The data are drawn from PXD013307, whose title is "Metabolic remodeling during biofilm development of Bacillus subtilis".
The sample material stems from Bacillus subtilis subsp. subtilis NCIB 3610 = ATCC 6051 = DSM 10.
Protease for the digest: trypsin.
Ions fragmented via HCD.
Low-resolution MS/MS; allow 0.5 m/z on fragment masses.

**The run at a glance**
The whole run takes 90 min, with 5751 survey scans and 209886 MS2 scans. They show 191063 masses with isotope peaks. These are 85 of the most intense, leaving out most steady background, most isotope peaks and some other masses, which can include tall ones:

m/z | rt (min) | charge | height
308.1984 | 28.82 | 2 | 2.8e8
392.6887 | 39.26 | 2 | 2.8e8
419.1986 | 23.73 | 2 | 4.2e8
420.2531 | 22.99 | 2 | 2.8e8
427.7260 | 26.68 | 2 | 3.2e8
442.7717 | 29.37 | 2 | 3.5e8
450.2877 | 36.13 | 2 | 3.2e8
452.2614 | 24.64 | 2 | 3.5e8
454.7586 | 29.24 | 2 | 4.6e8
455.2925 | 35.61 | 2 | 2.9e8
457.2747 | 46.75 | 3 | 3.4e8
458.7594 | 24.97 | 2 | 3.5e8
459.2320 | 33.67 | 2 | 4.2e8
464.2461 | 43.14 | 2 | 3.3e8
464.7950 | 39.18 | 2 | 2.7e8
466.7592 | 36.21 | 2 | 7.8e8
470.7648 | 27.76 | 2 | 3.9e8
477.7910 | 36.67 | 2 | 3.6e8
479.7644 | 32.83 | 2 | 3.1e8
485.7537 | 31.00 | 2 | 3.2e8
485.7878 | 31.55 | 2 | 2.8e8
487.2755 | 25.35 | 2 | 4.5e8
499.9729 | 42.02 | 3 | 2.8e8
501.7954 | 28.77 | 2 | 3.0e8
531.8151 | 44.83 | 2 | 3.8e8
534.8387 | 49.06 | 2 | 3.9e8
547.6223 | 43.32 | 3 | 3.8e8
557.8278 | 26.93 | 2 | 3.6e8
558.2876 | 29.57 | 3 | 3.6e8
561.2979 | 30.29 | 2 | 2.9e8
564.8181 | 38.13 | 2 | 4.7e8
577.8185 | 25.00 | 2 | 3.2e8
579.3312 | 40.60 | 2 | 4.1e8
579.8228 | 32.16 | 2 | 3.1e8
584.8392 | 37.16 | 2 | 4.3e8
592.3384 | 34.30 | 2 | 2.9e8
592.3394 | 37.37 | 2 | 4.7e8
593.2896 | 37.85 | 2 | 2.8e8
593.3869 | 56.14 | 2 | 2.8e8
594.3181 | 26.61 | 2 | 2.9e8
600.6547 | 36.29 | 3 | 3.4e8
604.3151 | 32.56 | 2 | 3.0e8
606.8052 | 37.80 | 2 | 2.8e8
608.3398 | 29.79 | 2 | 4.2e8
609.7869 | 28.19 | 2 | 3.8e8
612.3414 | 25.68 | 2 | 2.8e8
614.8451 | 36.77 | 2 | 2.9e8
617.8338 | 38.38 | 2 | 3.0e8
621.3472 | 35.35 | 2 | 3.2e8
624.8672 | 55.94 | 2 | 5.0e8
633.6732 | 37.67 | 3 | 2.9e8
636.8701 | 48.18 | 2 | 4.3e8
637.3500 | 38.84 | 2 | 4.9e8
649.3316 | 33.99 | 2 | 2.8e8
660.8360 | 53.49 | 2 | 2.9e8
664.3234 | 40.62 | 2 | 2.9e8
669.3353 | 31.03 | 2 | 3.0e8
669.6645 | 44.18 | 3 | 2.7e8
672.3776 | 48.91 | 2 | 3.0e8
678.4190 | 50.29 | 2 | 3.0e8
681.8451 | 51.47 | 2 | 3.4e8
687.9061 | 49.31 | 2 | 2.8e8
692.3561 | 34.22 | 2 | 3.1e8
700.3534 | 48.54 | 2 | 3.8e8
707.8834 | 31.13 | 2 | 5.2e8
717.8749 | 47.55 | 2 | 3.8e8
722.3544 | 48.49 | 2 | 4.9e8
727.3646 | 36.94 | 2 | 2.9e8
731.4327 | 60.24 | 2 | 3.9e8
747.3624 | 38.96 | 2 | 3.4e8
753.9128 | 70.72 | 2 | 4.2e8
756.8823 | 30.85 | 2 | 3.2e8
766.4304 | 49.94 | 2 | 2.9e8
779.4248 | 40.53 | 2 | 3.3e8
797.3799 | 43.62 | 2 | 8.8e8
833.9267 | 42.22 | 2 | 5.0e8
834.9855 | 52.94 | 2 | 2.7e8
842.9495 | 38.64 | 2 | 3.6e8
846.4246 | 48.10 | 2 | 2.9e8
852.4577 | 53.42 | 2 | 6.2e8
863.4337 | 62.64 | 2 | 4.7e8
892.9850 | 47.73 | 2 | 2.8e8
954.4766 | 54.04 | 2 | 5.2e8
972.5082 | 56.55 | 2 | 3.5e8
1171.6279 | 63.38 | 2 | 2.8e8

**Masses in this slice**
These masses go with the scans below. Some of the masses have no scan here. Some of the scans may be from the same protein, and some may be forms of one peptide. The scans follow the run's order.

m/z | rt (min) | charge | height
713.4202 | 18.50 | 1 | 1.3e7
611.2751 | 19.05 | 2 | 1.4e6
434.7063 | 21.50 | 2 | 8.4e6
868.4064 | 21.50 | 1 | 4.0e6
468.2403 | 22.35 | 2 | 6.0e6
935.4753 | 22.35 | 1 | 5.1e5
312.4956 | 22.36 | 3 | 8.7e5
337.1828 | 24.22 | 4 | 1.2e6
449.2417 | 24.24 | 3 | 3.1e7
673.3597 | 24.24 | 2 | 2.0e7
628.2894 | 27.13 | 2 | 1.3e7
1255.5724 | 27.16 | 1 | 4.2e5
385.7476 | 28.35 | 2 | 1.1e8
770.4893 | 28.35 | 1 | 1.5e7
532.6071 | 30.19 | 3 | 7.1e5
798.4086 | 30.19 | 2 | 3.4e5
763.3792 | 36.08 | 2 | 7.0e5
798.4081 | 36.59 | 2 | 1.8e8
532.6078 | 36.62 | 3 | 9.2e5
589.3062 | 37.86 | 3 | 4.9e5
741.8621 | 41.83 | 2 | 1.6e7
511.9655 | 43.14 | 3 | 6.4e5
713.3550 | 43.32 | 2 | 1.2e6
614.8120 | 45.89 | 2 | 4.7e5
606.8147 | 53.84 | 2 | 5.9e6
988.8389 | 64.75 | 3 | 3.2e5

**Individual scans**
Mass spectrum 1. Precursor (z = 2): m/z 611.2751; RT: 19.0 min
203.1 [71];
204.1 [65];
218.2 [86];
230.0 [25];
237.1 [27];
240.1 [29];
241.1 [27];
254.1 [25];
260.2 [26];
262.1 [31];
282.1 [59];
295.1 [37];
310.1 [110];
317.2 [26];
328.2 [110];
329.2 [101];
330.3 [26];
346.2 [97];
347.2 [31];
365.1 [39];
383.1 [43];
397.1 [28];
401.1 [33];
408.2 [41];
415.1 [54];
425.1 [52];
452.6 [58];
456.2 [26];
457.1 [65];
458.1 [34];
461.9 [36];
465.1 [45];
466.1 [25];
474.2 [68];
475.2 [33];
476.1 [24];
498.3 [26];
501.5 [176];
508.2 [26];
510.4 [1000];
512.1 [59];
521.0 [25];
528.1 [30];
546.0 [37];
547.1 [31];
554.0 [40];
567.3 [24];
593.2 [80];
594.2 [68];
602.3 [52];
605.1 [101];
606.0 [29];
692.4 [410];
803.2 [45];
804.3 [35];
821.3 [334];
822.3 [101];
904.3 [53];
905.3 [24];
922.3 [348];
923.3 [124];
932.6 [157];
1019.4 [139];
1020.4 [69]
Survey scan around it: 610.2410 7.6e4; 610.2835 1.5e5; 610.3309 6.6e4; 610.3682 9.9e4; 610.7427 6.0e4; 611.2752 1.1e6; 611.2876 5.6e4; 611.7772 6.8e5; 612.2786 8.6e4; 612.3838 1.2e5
Assignments: 218.2 = y2+ +AK | 346.2 = y3+ +Q | 474.2 = y4+ +Q | 605.1 = y5+ +M | 692.4 = y6+ +S | 821.3 = y7+ +E | 922.3 = y8+ +T | 1019.4 = y9+ +P | 510.4 = y9++ | 203.1 = b2+ +DS | 401.1 = b4+ +PT | 328.2 = y3-H2O+ | 456.2 = y4-H2O+ | 457.1 = y4-NH3+ | 803.2 = y7-H2O+ | 904.3 = y8-H2O+ | 501.5 = y9-H2O++ | 282.1 = b3-H2O+ | 383.1 = b4-H2O+ | 512.1 = b5-H2O+ | 606.0 = y5+ M+1 | 822.3 = y7+ M+1 | 905.3 = y8-H2O+ M+1 | 923.3 = y8+ M+1 | 1020.4 = y9+ M+1
Putative peptide: DSPTESMQQAK - very high

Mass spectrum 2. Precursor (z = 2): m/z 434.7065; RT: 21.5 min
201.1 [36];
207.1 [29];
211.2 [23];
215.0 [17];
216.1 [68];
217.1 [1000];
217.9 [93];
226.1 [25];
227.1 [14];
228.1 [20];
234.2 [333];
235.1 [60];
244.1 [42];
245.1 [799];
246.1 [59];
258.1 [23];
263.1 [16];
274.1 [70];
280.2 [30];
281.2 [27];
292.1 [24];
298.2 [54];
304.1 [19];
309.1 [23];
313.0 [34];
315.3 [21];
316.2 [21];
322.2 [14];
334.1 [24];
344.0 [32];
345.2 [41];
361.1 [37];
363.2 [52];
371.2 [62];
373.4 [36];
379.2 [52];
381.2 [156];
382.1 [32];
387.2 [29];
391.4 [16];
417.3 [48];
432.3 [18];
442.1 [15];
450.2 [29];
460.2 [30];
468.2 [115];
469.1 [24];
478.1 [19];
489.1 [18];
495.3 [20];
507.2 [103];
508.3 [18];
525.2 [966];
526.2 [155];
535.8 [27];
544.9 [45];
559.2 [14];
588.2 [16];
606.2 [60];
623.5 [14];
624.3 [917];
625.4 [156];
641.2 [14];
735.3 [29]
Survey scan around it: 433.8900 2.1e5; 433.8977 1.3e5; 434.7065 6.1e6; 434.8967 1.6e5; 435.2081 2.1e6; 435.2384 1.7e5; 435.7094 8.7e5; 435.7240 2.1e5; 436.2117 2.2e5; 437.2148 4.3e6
Assignments: 234.2 = y2+ +SK | 381.2 = y3+ +F | 468.2 = y4+ +S | 525.2 = y5+ +G | 624.3 = y6+ +V | 245.1 = b2+ +DE | 216.1 = y2-H2O+ | 363.2 = y3-H2O+ | 450.2 = y4-H2O+ | 507.2 = y5-H2O+ | 735.3 = y7-H2O+ | 217.1 = a2+ | 460.2 = a5+ | 382.1 = y3+ M+1 | 469.1 = y4+ M+1 | 526.2 = y5+ M+1 | 625.4 = y6+ M+1
Putative peptide: DEVGSFSK - very high

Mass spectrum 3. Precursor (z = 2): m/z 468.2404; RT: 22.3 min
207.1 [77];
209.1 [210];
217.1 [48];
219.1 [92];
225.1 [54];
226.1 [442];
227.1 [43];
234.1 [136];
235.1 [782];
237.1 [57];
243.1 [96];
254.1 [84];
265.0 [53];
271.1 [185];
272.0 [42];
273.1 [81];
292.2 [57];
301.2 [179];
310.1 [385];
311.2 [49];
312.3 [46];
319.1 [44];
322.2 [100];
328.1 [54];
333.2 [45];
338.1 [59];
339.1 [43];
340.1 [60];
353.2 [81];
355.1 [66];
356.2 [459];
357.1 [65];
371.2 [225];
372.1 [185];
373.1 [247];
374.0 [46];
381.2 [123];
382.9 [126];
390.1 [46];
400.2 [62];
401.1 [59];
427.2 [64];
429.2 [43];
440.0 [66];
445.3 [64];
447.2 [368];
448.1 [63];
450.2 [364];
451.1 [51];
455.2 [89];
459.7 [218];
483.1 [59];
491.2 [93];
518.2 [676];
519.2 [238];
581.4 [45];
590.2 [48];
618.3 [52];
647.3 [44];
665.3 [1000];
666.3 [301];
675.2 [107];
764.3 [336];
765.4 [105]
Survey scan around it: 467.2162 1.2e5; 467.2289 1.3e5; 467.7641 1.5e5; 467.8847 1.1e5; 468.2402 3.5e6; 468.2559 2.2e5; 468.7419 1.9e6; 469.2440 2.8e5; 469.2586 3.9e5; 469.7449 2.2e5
Assignments: 310.1 = y2+ +YK | 447.2 = y3+ +H | 518.2 = y4+ +A | 665.3 = y5+ +F | 764.3 = y6+ +V | 382.9 = y6++ | 271.1 = b3+ +GNV | 292.2 = y2-H2O+ | 429.2 = y3-H2O+ | 647.3 = y5-H2O+ | 254.1 = b3-NH3+ | 400.2 = b4-H2O+ | 243.1 = a3+ | 390.1 = a4+ | 448.1 = y3+ M+1 | 519.2 = y4+ M+1 | 666.3 = y5+ M+1 | 765.4 = y6+ M+1
Putative peptide: GNVFAHYK - very high

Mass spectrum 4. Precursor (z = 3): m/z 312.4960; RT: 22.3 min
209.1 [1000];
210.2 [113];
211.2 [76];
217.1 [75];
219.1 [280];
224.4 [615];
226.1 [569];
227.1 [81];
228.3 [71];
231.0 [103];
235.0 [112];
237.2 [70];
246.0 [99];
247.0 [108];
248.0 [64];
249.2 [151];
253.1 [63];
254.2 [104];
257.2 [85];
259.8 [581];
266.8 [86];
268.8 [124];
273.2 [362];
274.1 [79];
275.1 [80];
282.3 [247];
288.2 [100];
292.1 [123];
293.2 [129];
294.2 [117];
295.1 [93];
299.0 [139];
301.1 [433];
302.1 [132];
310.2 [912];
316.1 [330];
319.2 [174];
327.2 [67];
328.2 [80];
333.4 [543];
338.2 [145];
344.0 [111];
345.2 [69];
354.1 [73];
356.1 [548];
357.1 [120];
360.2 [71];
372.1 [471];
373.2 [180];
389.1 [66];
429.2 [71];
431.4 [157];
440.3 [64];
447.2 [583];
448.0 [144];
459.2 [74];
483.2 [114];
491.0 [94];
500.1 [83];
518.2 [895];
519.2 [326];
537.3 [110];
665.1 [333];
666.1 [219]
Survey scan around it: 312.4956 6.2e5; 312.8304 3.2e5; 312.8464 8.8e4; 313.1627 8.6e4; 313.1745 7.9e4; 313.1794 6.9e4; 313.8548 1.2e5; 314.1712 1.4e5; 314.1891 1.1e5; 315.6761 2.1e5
The same neutral mass as scan 3, in a different charge state and at about the same time. The peaks in common include that scan's y2+, y3+, y4+ and y5+.
Assignments: 310.2 = y2+ +YK | 447.2 = y3+ +H | 518.2 = y4+ +A | 259.8 = y4++ | 665.1 = y5+ +F | 333.4 = y5++ | 292.1 = y2-H2O+ | 429.2 = y3-H2O+ | 253.1 = b3-H2O+ | 448.0 = y3+ M+1 | 519.2 = y4+ M+1
Putative peptide: GNVFAHYK - high

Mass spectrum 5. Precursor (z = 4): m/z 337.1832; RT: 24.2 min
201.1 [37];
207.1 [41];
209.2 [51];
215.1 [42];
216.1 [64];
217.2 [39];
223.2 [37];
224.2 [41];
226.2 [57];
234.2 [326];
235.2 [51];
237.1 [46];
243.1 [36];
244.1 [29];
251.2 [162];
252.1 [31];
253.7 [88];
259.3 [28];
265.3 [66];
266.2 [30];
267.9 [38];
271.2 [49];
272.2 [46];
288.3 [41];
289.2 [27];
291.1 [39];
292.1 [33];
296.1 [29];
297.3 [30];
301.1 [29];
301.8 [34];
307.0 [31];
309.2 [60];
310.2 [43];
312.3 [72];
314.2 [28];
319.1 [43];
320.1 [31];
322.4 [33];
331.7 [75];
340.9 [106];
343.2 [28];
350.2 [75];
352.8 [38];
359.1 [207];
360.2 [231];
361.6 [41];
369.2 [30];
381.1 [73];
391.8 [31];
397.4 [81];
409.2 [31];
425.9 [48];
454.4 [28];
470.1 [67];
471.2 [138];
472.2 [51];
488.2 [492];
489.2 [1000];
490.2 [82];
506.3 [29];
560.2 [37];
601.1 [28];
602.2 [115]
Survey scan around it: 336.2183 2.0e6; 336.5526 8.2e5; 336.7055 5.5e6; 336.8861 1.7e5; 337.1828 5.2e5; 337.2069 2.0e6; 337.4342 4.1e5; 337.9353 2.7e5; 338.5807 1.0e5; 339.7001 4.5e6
Assignments: 234.2 = y2+ +SK | 381.1 = y3+ +F | 251.2 = b2+ +IH | 350.2 = b3+ +V
Putative peptide: IHVKDEVGSFSK - very high

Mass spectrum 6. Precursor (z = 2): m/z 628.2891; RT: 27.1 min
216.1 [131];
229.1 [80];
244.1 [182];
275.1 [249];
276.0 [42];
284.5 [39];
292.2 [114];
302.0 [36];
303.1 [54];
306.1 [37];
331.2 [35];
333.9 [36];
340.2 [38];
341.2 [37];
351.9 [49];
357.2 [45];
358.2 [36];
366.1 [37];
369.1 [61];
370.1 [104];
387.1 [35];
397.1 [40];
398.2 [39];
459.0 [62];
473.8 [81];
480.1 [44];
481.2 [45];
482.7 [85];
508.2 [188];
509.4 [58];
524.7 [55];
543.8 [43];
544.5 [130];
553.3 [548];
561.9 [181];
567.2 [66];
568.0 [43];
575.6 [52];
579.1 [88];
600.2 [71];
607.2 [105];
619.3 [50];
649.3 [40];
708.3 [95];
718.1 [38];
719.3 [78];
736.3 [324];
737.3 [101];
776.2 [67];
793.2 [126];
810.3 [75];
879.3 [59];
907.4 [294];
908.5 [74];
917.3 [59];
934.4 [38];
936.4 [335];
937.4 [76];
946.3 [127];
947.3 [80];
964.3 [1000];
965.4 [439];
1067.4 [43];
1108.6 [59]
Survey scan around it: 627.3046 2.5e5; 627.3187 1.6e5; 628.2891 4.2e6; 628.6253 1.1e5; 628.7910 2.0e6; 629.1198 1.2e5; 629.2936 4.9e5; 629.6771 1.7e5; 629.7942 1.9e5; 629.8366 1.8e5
Assignments: 292.2 = y2+ +WS | 649.3 = y6+ | 1067.4 = y9+ +YRV | 351.9 = b3+ +STY | 508.2 = b4+ +R | 607.2 = b5+ +V | 736.3 = b6+ +E | 793.2 = b7+ +G | 907.4 = b8+ +N | 964.3 = b9+ +G | 482.7 = b9++ | 333.9 = b3-H2O+ | 719.3 = b6-NH3+ | 776.2 = b7-NH3+ | 946.3 = b9-H2O+ | 480.1 = a4+ | 579.1 = a5+ | 708.3 = a6+ | 879.3 = a8+ | 509.4 = b4+ M+1 | 737.3 = b6+ M+1 | 908.5 = b8+ M+1 | 965.4 = b9+ M+1
Putative peptide: STYRVEGNGWS - very high

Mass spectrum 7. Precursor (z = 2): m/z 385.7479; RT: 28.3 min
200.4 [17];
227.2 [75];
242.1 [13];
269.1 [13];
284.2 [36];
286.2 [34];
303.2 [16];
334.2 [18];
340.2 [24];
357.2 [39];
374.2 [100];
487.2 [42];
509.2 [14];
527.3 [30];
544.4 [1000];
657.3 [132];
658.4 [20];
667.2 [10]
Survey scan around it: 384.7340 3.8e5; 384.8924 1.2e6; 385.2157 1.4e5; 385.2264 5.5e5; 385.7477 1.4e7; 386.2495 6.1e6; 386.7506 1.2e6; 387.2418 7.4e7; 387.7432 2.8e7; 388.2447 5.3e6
Assignments: 303.2 = y2+ +QR | 374.2 = y3+ +A | 487.2 = y4+ +I | 544.4 = y5+ +G | 657.3 = y6+ +I | 227.2 = b2+ +LI | 284.2 = b3+ +G | 286.2 = y2-NH3+ | 357.2 = y3-NH3+ | 527.3 = y5-NH3+ | 658.4 = y6+ M+1
Putative peptide: LIGIAQR - very high

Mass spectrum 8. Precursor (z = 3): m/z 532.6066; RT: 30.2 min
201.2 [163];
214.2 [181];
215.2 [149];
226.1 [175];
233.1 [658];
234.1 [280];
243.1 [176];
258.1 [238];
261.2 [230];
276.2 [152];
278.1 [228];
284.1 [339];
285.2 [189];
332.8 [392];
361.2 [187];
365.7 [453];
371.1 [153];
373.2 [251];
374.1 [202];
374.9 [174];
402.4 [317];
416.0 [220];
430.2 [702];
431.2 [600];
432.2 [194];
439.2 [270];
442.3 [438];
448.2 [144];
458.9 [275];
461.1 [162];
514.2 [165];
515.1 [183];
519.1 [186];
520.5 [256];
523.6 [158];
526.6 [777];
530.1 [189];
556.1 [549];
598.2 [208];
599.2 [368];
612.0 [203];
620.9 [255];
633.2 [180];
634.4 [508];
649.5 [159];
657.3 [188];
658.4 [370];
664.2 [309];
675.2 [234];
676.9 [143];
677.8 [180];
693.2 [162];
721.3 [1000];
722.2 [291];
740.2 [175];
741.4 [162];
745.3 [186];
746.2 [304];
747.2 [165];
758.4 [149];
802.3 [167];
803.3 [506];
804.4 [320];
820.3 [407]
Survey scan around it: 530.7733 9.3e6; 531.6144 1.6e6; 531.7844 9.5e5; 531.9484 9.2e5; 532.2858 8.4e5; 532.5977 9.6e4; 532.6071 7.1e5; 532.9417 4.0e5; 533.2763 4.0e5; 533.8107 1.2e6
Assignments: 276.2 = y2+ +EK | 439.2 = y3+ +Y | 664.2 = y5+ +PQ | 332.8 = y5++ | 721.3 = y6+ +G | 820.3 = y7+ +V | 371.1 = b4+ | 258.1 = y2-H2O+ | 526.6 = parent-H2O+++ | 722.2 = y6+ M+1
Putative peptide: LGVTGNSFVGPQYEK - very high

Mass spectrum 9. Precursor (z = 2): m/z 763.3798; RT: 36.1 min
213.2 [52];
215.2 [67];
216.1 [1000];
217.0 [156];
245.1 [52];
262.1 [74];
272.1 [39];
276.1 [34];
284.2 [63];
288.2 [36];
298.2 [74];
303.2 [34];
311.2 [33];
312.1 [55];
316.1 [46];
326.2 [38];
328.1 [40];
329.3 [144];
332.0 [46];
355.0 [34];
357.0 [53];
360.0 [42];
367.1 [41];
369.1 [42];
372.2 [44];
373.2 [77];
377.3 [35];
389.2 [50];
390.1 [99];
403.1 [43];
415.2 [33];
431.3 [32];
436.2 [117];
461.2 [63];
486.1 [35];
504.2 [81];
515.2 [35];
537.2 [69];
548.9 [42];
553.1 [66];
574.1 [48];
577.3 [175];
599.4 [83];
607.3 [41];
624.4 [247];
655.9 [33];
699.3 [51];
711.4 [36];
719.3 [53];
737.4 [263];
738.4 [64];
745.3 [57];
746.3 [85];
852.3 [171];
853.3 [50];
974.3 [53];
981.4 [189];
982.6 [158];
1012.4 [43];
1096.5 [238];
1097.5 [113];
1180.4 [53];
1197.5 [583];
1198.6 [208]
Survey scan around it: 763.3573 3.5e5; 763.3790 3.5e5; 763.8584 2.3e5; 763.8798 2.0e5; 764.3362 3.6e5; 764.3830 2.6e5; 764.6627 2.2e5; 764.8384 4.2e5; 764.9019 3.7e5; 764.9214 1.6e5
Assignments: 303.2 = y2+ +KR | 390.1 = y3+ +S | 537.2 = y4+ +F | 624.4 = y5+ +S | 737.4 = y6+ +I | 852.3 = y7+ +D | 981.4 = y8+ +E | 1096.5 = y9+ +D | 548.9 = y9++ | 1197.5 = y10+ +T | 599.4 = y10++ | 655.9 = y11++ +I | 216.1 = b2+ +SQ | 329.3 = b3+ +I | 372.2 = y3-H2O+ | 373.2 = y3-NH3+ | 607.3 = y5-NH3+ | 311.2 = b3-H2O+ | 312.1 = b3-NH3+ | 738.4 = y6+ M+1 | 853.3 = y7+ M+1 | 1097.5 = y9+ M+1 | 1198.6 = y10+ M+1
Putative peptide: SQITDEDISFSKR - very high

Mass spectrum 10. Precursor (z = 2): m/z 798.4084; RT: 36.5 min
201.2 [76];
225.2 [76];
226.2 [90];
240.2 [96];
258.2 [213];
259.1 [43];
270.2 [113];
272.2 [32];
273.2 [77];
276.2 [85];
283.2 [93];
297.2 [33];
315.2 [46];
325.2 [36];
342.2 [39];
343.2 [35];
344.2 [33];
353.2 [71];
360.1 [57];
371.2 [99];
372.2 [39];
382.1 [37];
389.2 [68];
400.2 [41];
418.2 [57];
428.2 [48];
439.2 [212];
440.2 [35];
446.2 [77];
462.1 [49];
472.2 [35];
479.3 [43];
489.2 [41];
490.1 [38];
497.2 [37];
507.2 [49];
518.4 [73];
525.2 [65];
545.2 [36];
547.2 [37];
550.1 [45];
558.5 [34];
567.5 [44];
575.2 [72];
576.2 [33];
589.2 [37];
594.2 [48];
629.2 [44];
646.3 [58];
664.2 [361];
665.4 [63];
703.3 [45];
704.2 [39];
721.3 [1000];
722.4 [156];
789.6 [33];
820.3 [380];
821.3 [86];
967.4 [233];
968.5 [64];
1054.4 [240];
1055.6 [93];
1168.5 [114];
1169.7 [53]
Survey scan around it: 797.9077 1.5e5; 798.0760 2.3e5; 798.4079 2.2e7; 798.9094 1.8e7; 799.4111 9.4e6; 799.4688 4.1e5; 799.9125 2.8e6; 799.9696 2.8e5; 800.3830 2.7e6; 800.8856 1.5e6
Same neutral mass as scan 8, at another charge, but 6 min later. Shared peaks include scan 8's b4+, y2+, y3+, y5+, y6+ and y7+.
Assignments: 276.2 = y2+ +EK | 439.2 = y3+ +Y | 664.2 = y5+ +PQ | 721.3 = y6+ +G | 820.3 = y7+ +V | 967.4 = y8+ +F | 1054.4 = y9+ +S | 1168.5 = y10+ +N | 270.2 = b3+ +LGV | 371.2 = b4+ +T | 428.2 = b5+ +G | 629.2 = b7+ +NS | 258.2 = y2-H2O+ | 550.1 = y4-NH3+ | 646.3 = y5-H2O+ | 703.3 = y6-H2O+ | 353.2 = b4-H2O+ | 525.2 = b6-NH3+ | 400.2 = a5+ | 440.2 = y3+ M+1 | 665.4 = y5+ M+1 | 722.4 = y6+ M+1 | 821.3 = y7+ M+1 | 968.5 = y8+ M+1 | 1055.6 = y9+ M+1 | 1169.7 = y10+ M+1
Putative peptide: LGVTGNSFVGPQYEK - very high

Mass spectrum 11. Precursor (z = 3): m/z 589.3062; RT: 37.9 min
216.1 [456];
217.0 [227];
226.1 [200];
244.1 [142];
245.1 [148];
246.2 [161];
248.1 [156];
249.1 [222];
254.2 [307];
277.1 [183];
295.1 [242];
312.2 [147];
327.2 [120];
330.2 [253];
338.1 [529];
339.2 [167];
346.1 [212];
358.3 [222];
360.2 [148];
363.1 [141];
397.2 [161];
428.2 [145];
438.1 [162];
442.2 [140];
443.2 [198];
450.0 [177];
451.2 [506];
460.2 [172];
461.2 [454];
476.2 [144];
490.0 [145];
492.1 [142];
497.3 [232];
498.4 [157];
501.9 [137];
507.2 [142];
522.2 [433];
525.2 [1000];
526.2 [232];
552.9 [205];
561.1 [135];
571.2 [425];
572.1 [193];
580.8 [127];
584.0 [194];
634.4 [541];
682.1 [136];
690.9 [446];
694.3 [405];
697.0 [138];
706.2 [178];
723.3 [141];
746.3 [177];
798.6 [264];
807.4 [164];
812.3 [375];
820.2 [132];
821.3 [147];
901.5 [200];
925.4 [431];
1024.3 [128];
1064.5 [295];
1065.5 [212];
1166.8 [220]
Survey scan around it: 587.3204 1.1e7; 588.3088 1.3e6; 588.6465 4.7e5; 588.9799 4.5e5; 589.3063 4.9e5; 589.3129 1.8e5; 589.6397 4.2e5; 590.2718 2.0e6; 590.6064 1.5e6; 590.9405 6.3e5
Assignments: none
Putative peptide: unassigned

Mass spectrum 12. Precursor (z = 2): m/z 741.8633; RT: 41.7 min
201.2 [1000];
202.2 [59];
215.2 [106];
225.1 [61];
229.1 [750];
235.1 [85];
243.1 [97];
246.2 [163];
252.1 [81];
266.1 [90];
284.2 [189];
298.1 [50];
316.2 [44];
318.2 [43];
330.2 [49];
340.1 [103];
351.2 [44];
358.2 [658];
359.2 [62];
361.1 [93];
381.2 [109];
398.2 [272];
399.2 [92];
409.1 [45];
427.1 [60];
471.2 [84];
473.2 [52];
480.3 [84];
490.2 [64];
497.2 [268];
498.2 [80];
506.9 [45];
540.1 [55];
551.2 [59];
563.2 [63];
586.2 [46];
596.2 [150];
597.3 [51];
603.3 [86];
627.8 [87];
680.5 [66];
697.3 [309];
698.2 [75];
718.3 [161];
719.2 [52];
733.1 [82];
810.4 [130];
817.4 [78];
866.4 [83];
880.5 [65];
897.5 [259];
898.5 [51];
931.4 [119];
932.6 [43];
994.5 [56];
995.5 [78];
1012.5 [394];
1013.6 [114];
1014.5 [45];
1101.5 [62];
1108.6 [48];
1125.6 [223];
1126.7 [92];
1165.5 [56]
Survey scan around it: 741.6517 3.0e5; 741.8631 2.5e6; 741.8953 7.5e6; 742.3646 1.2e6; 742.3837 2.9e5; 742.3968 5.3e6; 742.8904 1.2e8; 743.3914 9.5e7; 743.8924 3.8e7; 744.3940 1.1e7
Assignments: 246.2 = y2+ +VK | 361.1 = y3+ +D | 490.2 = y4+ +E | 603.3 = y5+ +L | 718.3 = y6+ +D | 817.4 = y7+ +V | 409.1 = y7++ | 931.4 = y8+ +N | 1165.5 = y10+ +SM[Oxidation] | 318.2 = b3+ +LGF | 880.5 = b8+ | 229.1 = y2-NH3+ | 473.2 = y4-NH3+ | 586.2 = y5-NH3+ | 733.1 = parent-H2O++ | 719.2 = y6+ M+1
Putative peptide: LGFSM[Oxidation]NVDLEDVK - very high

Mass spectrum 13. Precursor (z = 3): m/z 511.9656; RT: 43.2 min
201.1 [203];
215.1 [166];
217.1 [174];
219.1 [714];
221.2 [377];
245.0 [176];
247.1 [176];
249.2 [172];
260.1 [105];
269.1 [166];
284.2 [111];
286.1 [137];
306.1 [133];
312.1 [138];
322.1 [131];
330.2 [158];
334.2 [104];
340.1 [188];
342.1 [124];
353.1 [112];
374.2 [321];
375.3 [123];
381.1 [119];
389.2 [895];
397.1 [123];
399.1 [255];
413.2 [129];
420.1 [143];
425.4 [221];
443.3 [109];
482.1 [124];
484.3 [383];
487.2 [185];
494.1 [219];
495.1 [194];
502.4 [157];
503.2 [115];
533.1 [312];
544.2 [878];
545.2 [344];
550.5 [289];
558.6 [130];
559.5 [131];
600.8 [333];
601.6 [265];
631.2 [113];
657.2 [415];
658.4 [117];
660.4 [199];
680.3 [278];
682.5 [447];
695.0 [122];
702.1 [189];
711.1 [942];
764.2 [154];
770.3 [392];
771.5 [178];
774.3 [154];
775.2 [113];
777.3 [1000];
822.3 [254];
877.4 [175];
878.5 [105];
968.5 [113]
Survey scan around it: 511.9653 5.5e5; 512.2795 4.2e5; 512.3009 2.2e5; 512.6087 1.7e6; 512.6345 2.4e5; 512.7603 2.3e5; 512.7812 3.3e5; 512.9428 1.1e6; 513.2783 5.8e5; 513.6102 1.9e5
Against scan 7, the neutral mass is about 763.39 Da heavier. The peaks in common include that scan's y3+, y4+, y5+ and y6+.
Assignments: 374.2 = y3+ +AQR | 487.2 = y4+ +I | 544.2 = y5+ +G | 657.2 = y6+ +I | 770.3 = y7+ +L | 968.5 = y8+ +K[Butyryl] | 550.5 = y9++ +M | 600.8 = y10++ +T | 682.5 = y11++ +Y | 711.1 = y12++ +G | 334.2 = b3+ +LGY | 764.2 = b6+ +TMK[Butyryl] | 877.4 = b7+ +L | 680.3 = b12++ | 306.1 = a3+ | 545.2 = y5+ M+1 | 658.4 = y6+ M+1 | 771.5 = y7+ M+1 | 878.5 = b7+ M+1
Putative peptide: LGYTMK[Butyryl]LIGIAQR - moderate

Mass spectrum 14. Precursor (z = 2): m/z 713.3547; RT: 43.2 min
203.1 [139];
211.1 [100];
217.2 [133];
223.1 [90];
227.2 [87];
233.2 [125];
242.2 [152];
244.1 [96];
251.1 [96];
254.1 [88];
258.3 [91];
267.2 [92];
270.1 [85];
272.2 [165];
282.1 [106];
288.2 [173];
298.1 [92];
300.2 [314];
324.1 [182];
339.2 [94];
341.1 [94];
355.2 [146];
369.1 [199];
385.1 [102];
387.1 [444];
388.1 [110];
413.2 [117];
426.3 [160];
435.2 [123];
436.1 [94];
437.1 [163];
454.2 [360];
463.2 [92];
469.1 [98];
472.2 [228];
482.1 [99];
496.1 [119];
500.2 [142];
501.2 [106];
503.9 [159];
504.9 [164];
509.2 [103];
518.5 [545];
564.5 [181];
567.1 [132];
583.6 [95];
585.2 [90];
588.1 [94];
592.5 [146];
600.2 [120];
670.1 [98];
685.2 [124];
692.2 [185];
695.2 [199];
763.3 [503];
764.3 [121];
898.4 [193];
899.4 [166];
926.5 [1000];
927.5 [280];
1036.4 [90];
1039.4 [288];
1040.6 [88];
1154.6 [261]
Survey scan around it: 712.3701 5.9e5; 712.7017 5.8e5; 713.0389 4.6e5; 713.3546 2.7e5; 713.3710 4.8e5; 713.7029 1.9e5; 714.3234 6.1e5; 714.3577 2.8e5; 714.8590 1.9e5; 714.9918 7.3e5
Assignments: 288.2 = y2+ +LR | 435.2 = y3+ +F | 763.3 = y6+ +AQQ[Deamidated] | 926.5 = y7+ +Y | 1154.6 = y9+ +DI | 272.2 = b3+ +SPS | 387.1 = b4+ +D | 500.2 = b5+ +I | 254.1 = b3-H2O+ | 369.1 = b4-H2O+ | 482.1 = b5-H2O+ | 244.1 = a3+ | 472.2 = a5+ | 388.1 = b4+ M+1 | 764.3 = y6+ M+1 | 927.5 = y7+ M+1
Putative peptide: SPSDIYAQQ[Deamidated]FLR - high / SPSDIYAQ[Deamidated]QFLR - very low

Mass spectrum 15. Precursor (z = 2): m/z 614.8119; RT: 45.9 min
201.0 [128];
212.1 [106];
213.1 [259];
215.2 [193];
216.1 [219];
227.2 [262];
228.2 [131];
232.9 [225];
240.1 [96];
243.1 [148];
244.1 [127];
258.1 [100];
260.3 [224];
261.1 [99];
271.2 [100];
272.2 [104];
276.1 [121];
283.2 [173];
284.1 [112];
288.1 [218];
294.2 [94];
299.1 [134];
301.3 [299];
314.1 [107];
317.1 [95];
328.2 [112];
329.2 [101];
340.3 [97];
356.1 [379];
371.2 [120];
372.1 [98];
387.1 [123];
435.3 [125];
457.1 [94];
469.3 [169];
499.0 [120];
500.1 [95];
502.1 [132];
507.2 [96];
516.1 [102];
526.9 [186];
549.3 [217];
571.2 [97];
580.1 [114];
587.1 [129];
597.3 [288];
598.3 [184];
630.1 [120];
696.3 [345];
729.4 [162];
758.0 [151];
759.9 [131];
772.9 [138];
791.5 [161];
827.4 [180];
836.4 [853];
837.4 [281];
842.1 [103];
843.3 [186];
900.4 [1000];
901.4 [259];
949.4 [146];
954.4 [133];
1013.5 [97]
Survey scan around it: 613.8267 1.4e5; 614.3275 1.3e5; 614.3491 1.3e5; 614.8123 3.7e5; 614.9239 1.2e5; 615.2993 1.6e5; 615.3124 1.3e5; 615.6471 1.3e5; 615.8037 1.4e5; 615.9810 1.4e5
Assignments: 288.1 = y2+ +IR | 435.3 = y3+ +F | 549.3 = y4+ +N | 696.3 = y5+ +F | 843.3 = y6+ +M[Oxidation] | 900.4 = y7+ +G | 1013.5 = y8+ +I | 507.2 = y8++ | 216.1 = b3+ +GSA | 329.2 = b4+ +I | 901.4 = y7+ M+1
Putative peptide: GSAIGM[Oxidation]FNFIR - very high

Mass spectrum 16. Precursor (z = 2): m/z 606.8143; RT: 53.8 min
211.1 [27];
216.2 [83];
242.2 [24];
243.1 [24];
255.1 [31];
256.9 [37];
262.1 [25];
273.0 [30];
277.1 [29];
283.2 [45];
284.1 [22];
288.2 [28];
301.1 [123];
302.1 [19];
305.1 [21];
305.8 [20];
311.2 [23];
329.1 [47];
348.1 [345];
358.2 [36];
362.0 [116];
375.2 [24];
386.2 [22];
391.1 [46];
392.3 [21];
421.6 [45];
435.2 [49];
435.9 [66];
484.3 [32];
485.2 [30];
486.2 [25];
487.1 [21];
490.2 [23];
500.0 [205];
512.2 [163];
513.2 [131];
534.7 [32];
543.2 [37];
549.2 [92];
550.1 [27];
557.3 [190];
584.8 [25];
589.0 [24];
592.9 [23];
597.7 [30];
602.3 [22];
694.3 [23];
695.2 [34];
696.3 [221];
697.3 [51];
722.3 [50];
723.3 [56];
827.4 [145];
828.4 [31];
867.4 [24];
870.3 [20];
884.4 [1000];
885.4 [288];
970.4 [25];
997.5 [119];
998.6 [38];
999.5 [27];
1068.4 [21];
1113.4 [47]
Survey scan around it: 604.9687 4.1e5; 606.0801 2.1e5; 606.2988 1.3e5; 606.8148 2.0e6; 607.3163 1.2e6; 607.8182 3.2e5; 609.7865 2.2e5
Relative to scan 15, this peptide measures about 16.00 Da lighter. Shared peaks include scan 15's b3+, b4+, y2+, y3+, y4+ and y5+. Shifted by that mass: that scan's y6+ to 827.4, y7+ to 884.4, y8+ to 997.5.
Assignments: 288.2 = y2+ +IR | 435.2 = y3+ +F | 549.2 = y4+ +N | 696.3 = y5+ +F | 827.4 = y6+ +M | 884.4 = y7+ +G | 997.5 = y8+ +I | 534.7 = y9++ +A | 216.2 = b3+ +GSA | 329.1 = b4+ +I | 386.2 = b5+ +G | 867.4 = y7-NH3+ | 311.2 = b4-H2O+ | 301.1 = a4+ | 358.2 = a5+ | 597.7 = parent-H2O++ | 550.1 = y4+ M+1 | 697.3 = y5+ M+1 | 828.4 = y6+ M+1 | 885.4 = y7+ M+1 | 998.6 = y8+ M+1
Putative peptide: GSAIGMFNFIR - very high

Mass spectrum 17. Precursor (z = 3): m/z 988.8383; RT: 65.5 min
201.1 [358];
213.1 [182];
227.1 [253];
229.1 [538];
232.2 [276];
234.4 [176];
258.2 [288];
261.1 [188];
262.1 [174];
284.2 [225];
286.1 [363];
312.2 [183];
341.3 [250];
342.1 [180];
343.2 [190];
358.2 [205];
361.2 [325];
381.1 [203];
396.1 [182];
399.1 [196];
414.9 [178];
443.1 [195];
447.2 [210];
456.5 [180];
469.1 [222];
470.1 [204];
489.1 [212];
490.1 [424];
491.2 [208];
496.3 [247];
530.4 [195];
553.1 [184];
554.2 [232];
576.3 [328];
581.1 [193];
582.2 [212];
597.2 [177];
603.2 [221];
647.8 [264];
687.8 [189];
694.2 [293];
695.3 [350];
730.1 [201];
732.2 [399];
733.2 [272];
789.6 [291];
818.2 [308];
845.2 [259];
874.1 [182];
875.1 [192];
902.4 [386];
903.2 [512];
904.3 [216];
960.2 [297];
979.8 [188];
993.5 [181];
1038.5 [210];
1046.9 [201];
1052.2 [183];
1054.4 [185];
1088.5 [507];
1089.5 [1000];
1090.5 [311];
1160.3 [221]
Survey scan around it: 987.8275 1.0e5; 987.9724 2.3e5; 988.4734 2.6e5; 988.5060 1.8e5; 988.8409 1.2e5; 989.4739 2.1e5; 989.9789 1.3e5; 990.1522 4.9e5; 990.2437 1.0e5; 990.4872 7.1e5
Assignments: none
Putative peptide: no reliable match

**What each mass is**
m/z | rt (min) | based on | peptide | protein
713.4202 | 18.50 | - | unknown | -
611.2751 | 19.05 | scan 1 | DSPTESMQQAK | yvmA
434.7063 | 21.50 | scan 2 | DEVGSFSK | hom
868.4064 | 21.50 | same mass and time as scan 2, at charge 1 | DEVGSFSK | hom
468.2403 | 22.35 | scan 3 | GNVFAHYK | yvmA
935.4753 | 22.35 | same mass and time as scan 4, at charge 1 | GNVFAHYK | yvmA
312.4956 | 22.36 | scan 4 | GNVFAHYK | yvmA
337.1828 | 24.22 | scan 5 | IHVKDEVGSFSK | hom
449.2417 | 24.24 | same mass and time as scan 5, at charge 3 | IHVKDEVGSFSK | hom
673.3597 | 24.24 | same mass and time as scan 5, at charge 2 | IHVKDEVGSFSK | hom
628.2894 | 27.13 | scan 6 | STYRVEGNGWS | hom
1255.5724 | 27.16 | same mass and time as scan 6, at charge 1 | STYRVEGNGWS | hom
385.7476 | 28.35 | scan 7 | LIGIAQR | hom
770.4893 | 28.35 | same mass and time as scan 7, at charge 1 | LIGIAQR | hom
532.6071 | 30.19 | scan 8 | LGVTGNSFVGPQYEK | hom
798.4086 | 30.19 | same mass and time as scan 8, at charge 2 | LGVTGNSFVGPQYEK | hom
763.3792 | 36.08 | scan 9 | SQITDEDISFSKR | hom
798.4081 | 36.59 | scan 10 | LGVTGNSFVGPQYEK | hom
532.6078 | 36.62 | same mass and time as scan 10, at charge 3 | LGVTGNSFVGPQYEK | hom
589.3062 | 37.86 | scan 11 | unknown | -
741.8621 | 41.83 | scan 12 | LGFSM[Oxidation]NVDLEDVK | hom
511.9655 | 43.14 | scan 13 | LGYTMK[Butyryl]LIGIAQR (uncertain) | hom, if the peptide is right
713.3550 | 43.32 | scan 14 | SPSDIYAQQ[Deamidated]FLR (site uncertain) | hom
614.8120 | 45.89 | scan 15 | GSAIGM[Oxidation]FNFIR | yvmA
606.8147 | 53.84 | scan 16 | GSAIGMFNFIR | yvmA
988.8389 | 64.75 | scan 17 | unknown | -

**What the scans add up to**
- Scans 1, 3, 4, 15 and 16: 3 peptides of Uncharacterized MFS-type transporter YvmA (yvmA, O34307). These scans cover residues 188-206 and 337-347 of its 403 residues.
- Scans 2, 5, 6, 7, 8, 9, 10, 12 and 14: 8 peptides of Homoserine dehydrogenase (hom, P19582). These scans cover residues 212-224, 229-241, 248-254, 323-337, 341-364 and 423-433 of its 433 residues. Scan 13 may belong here too.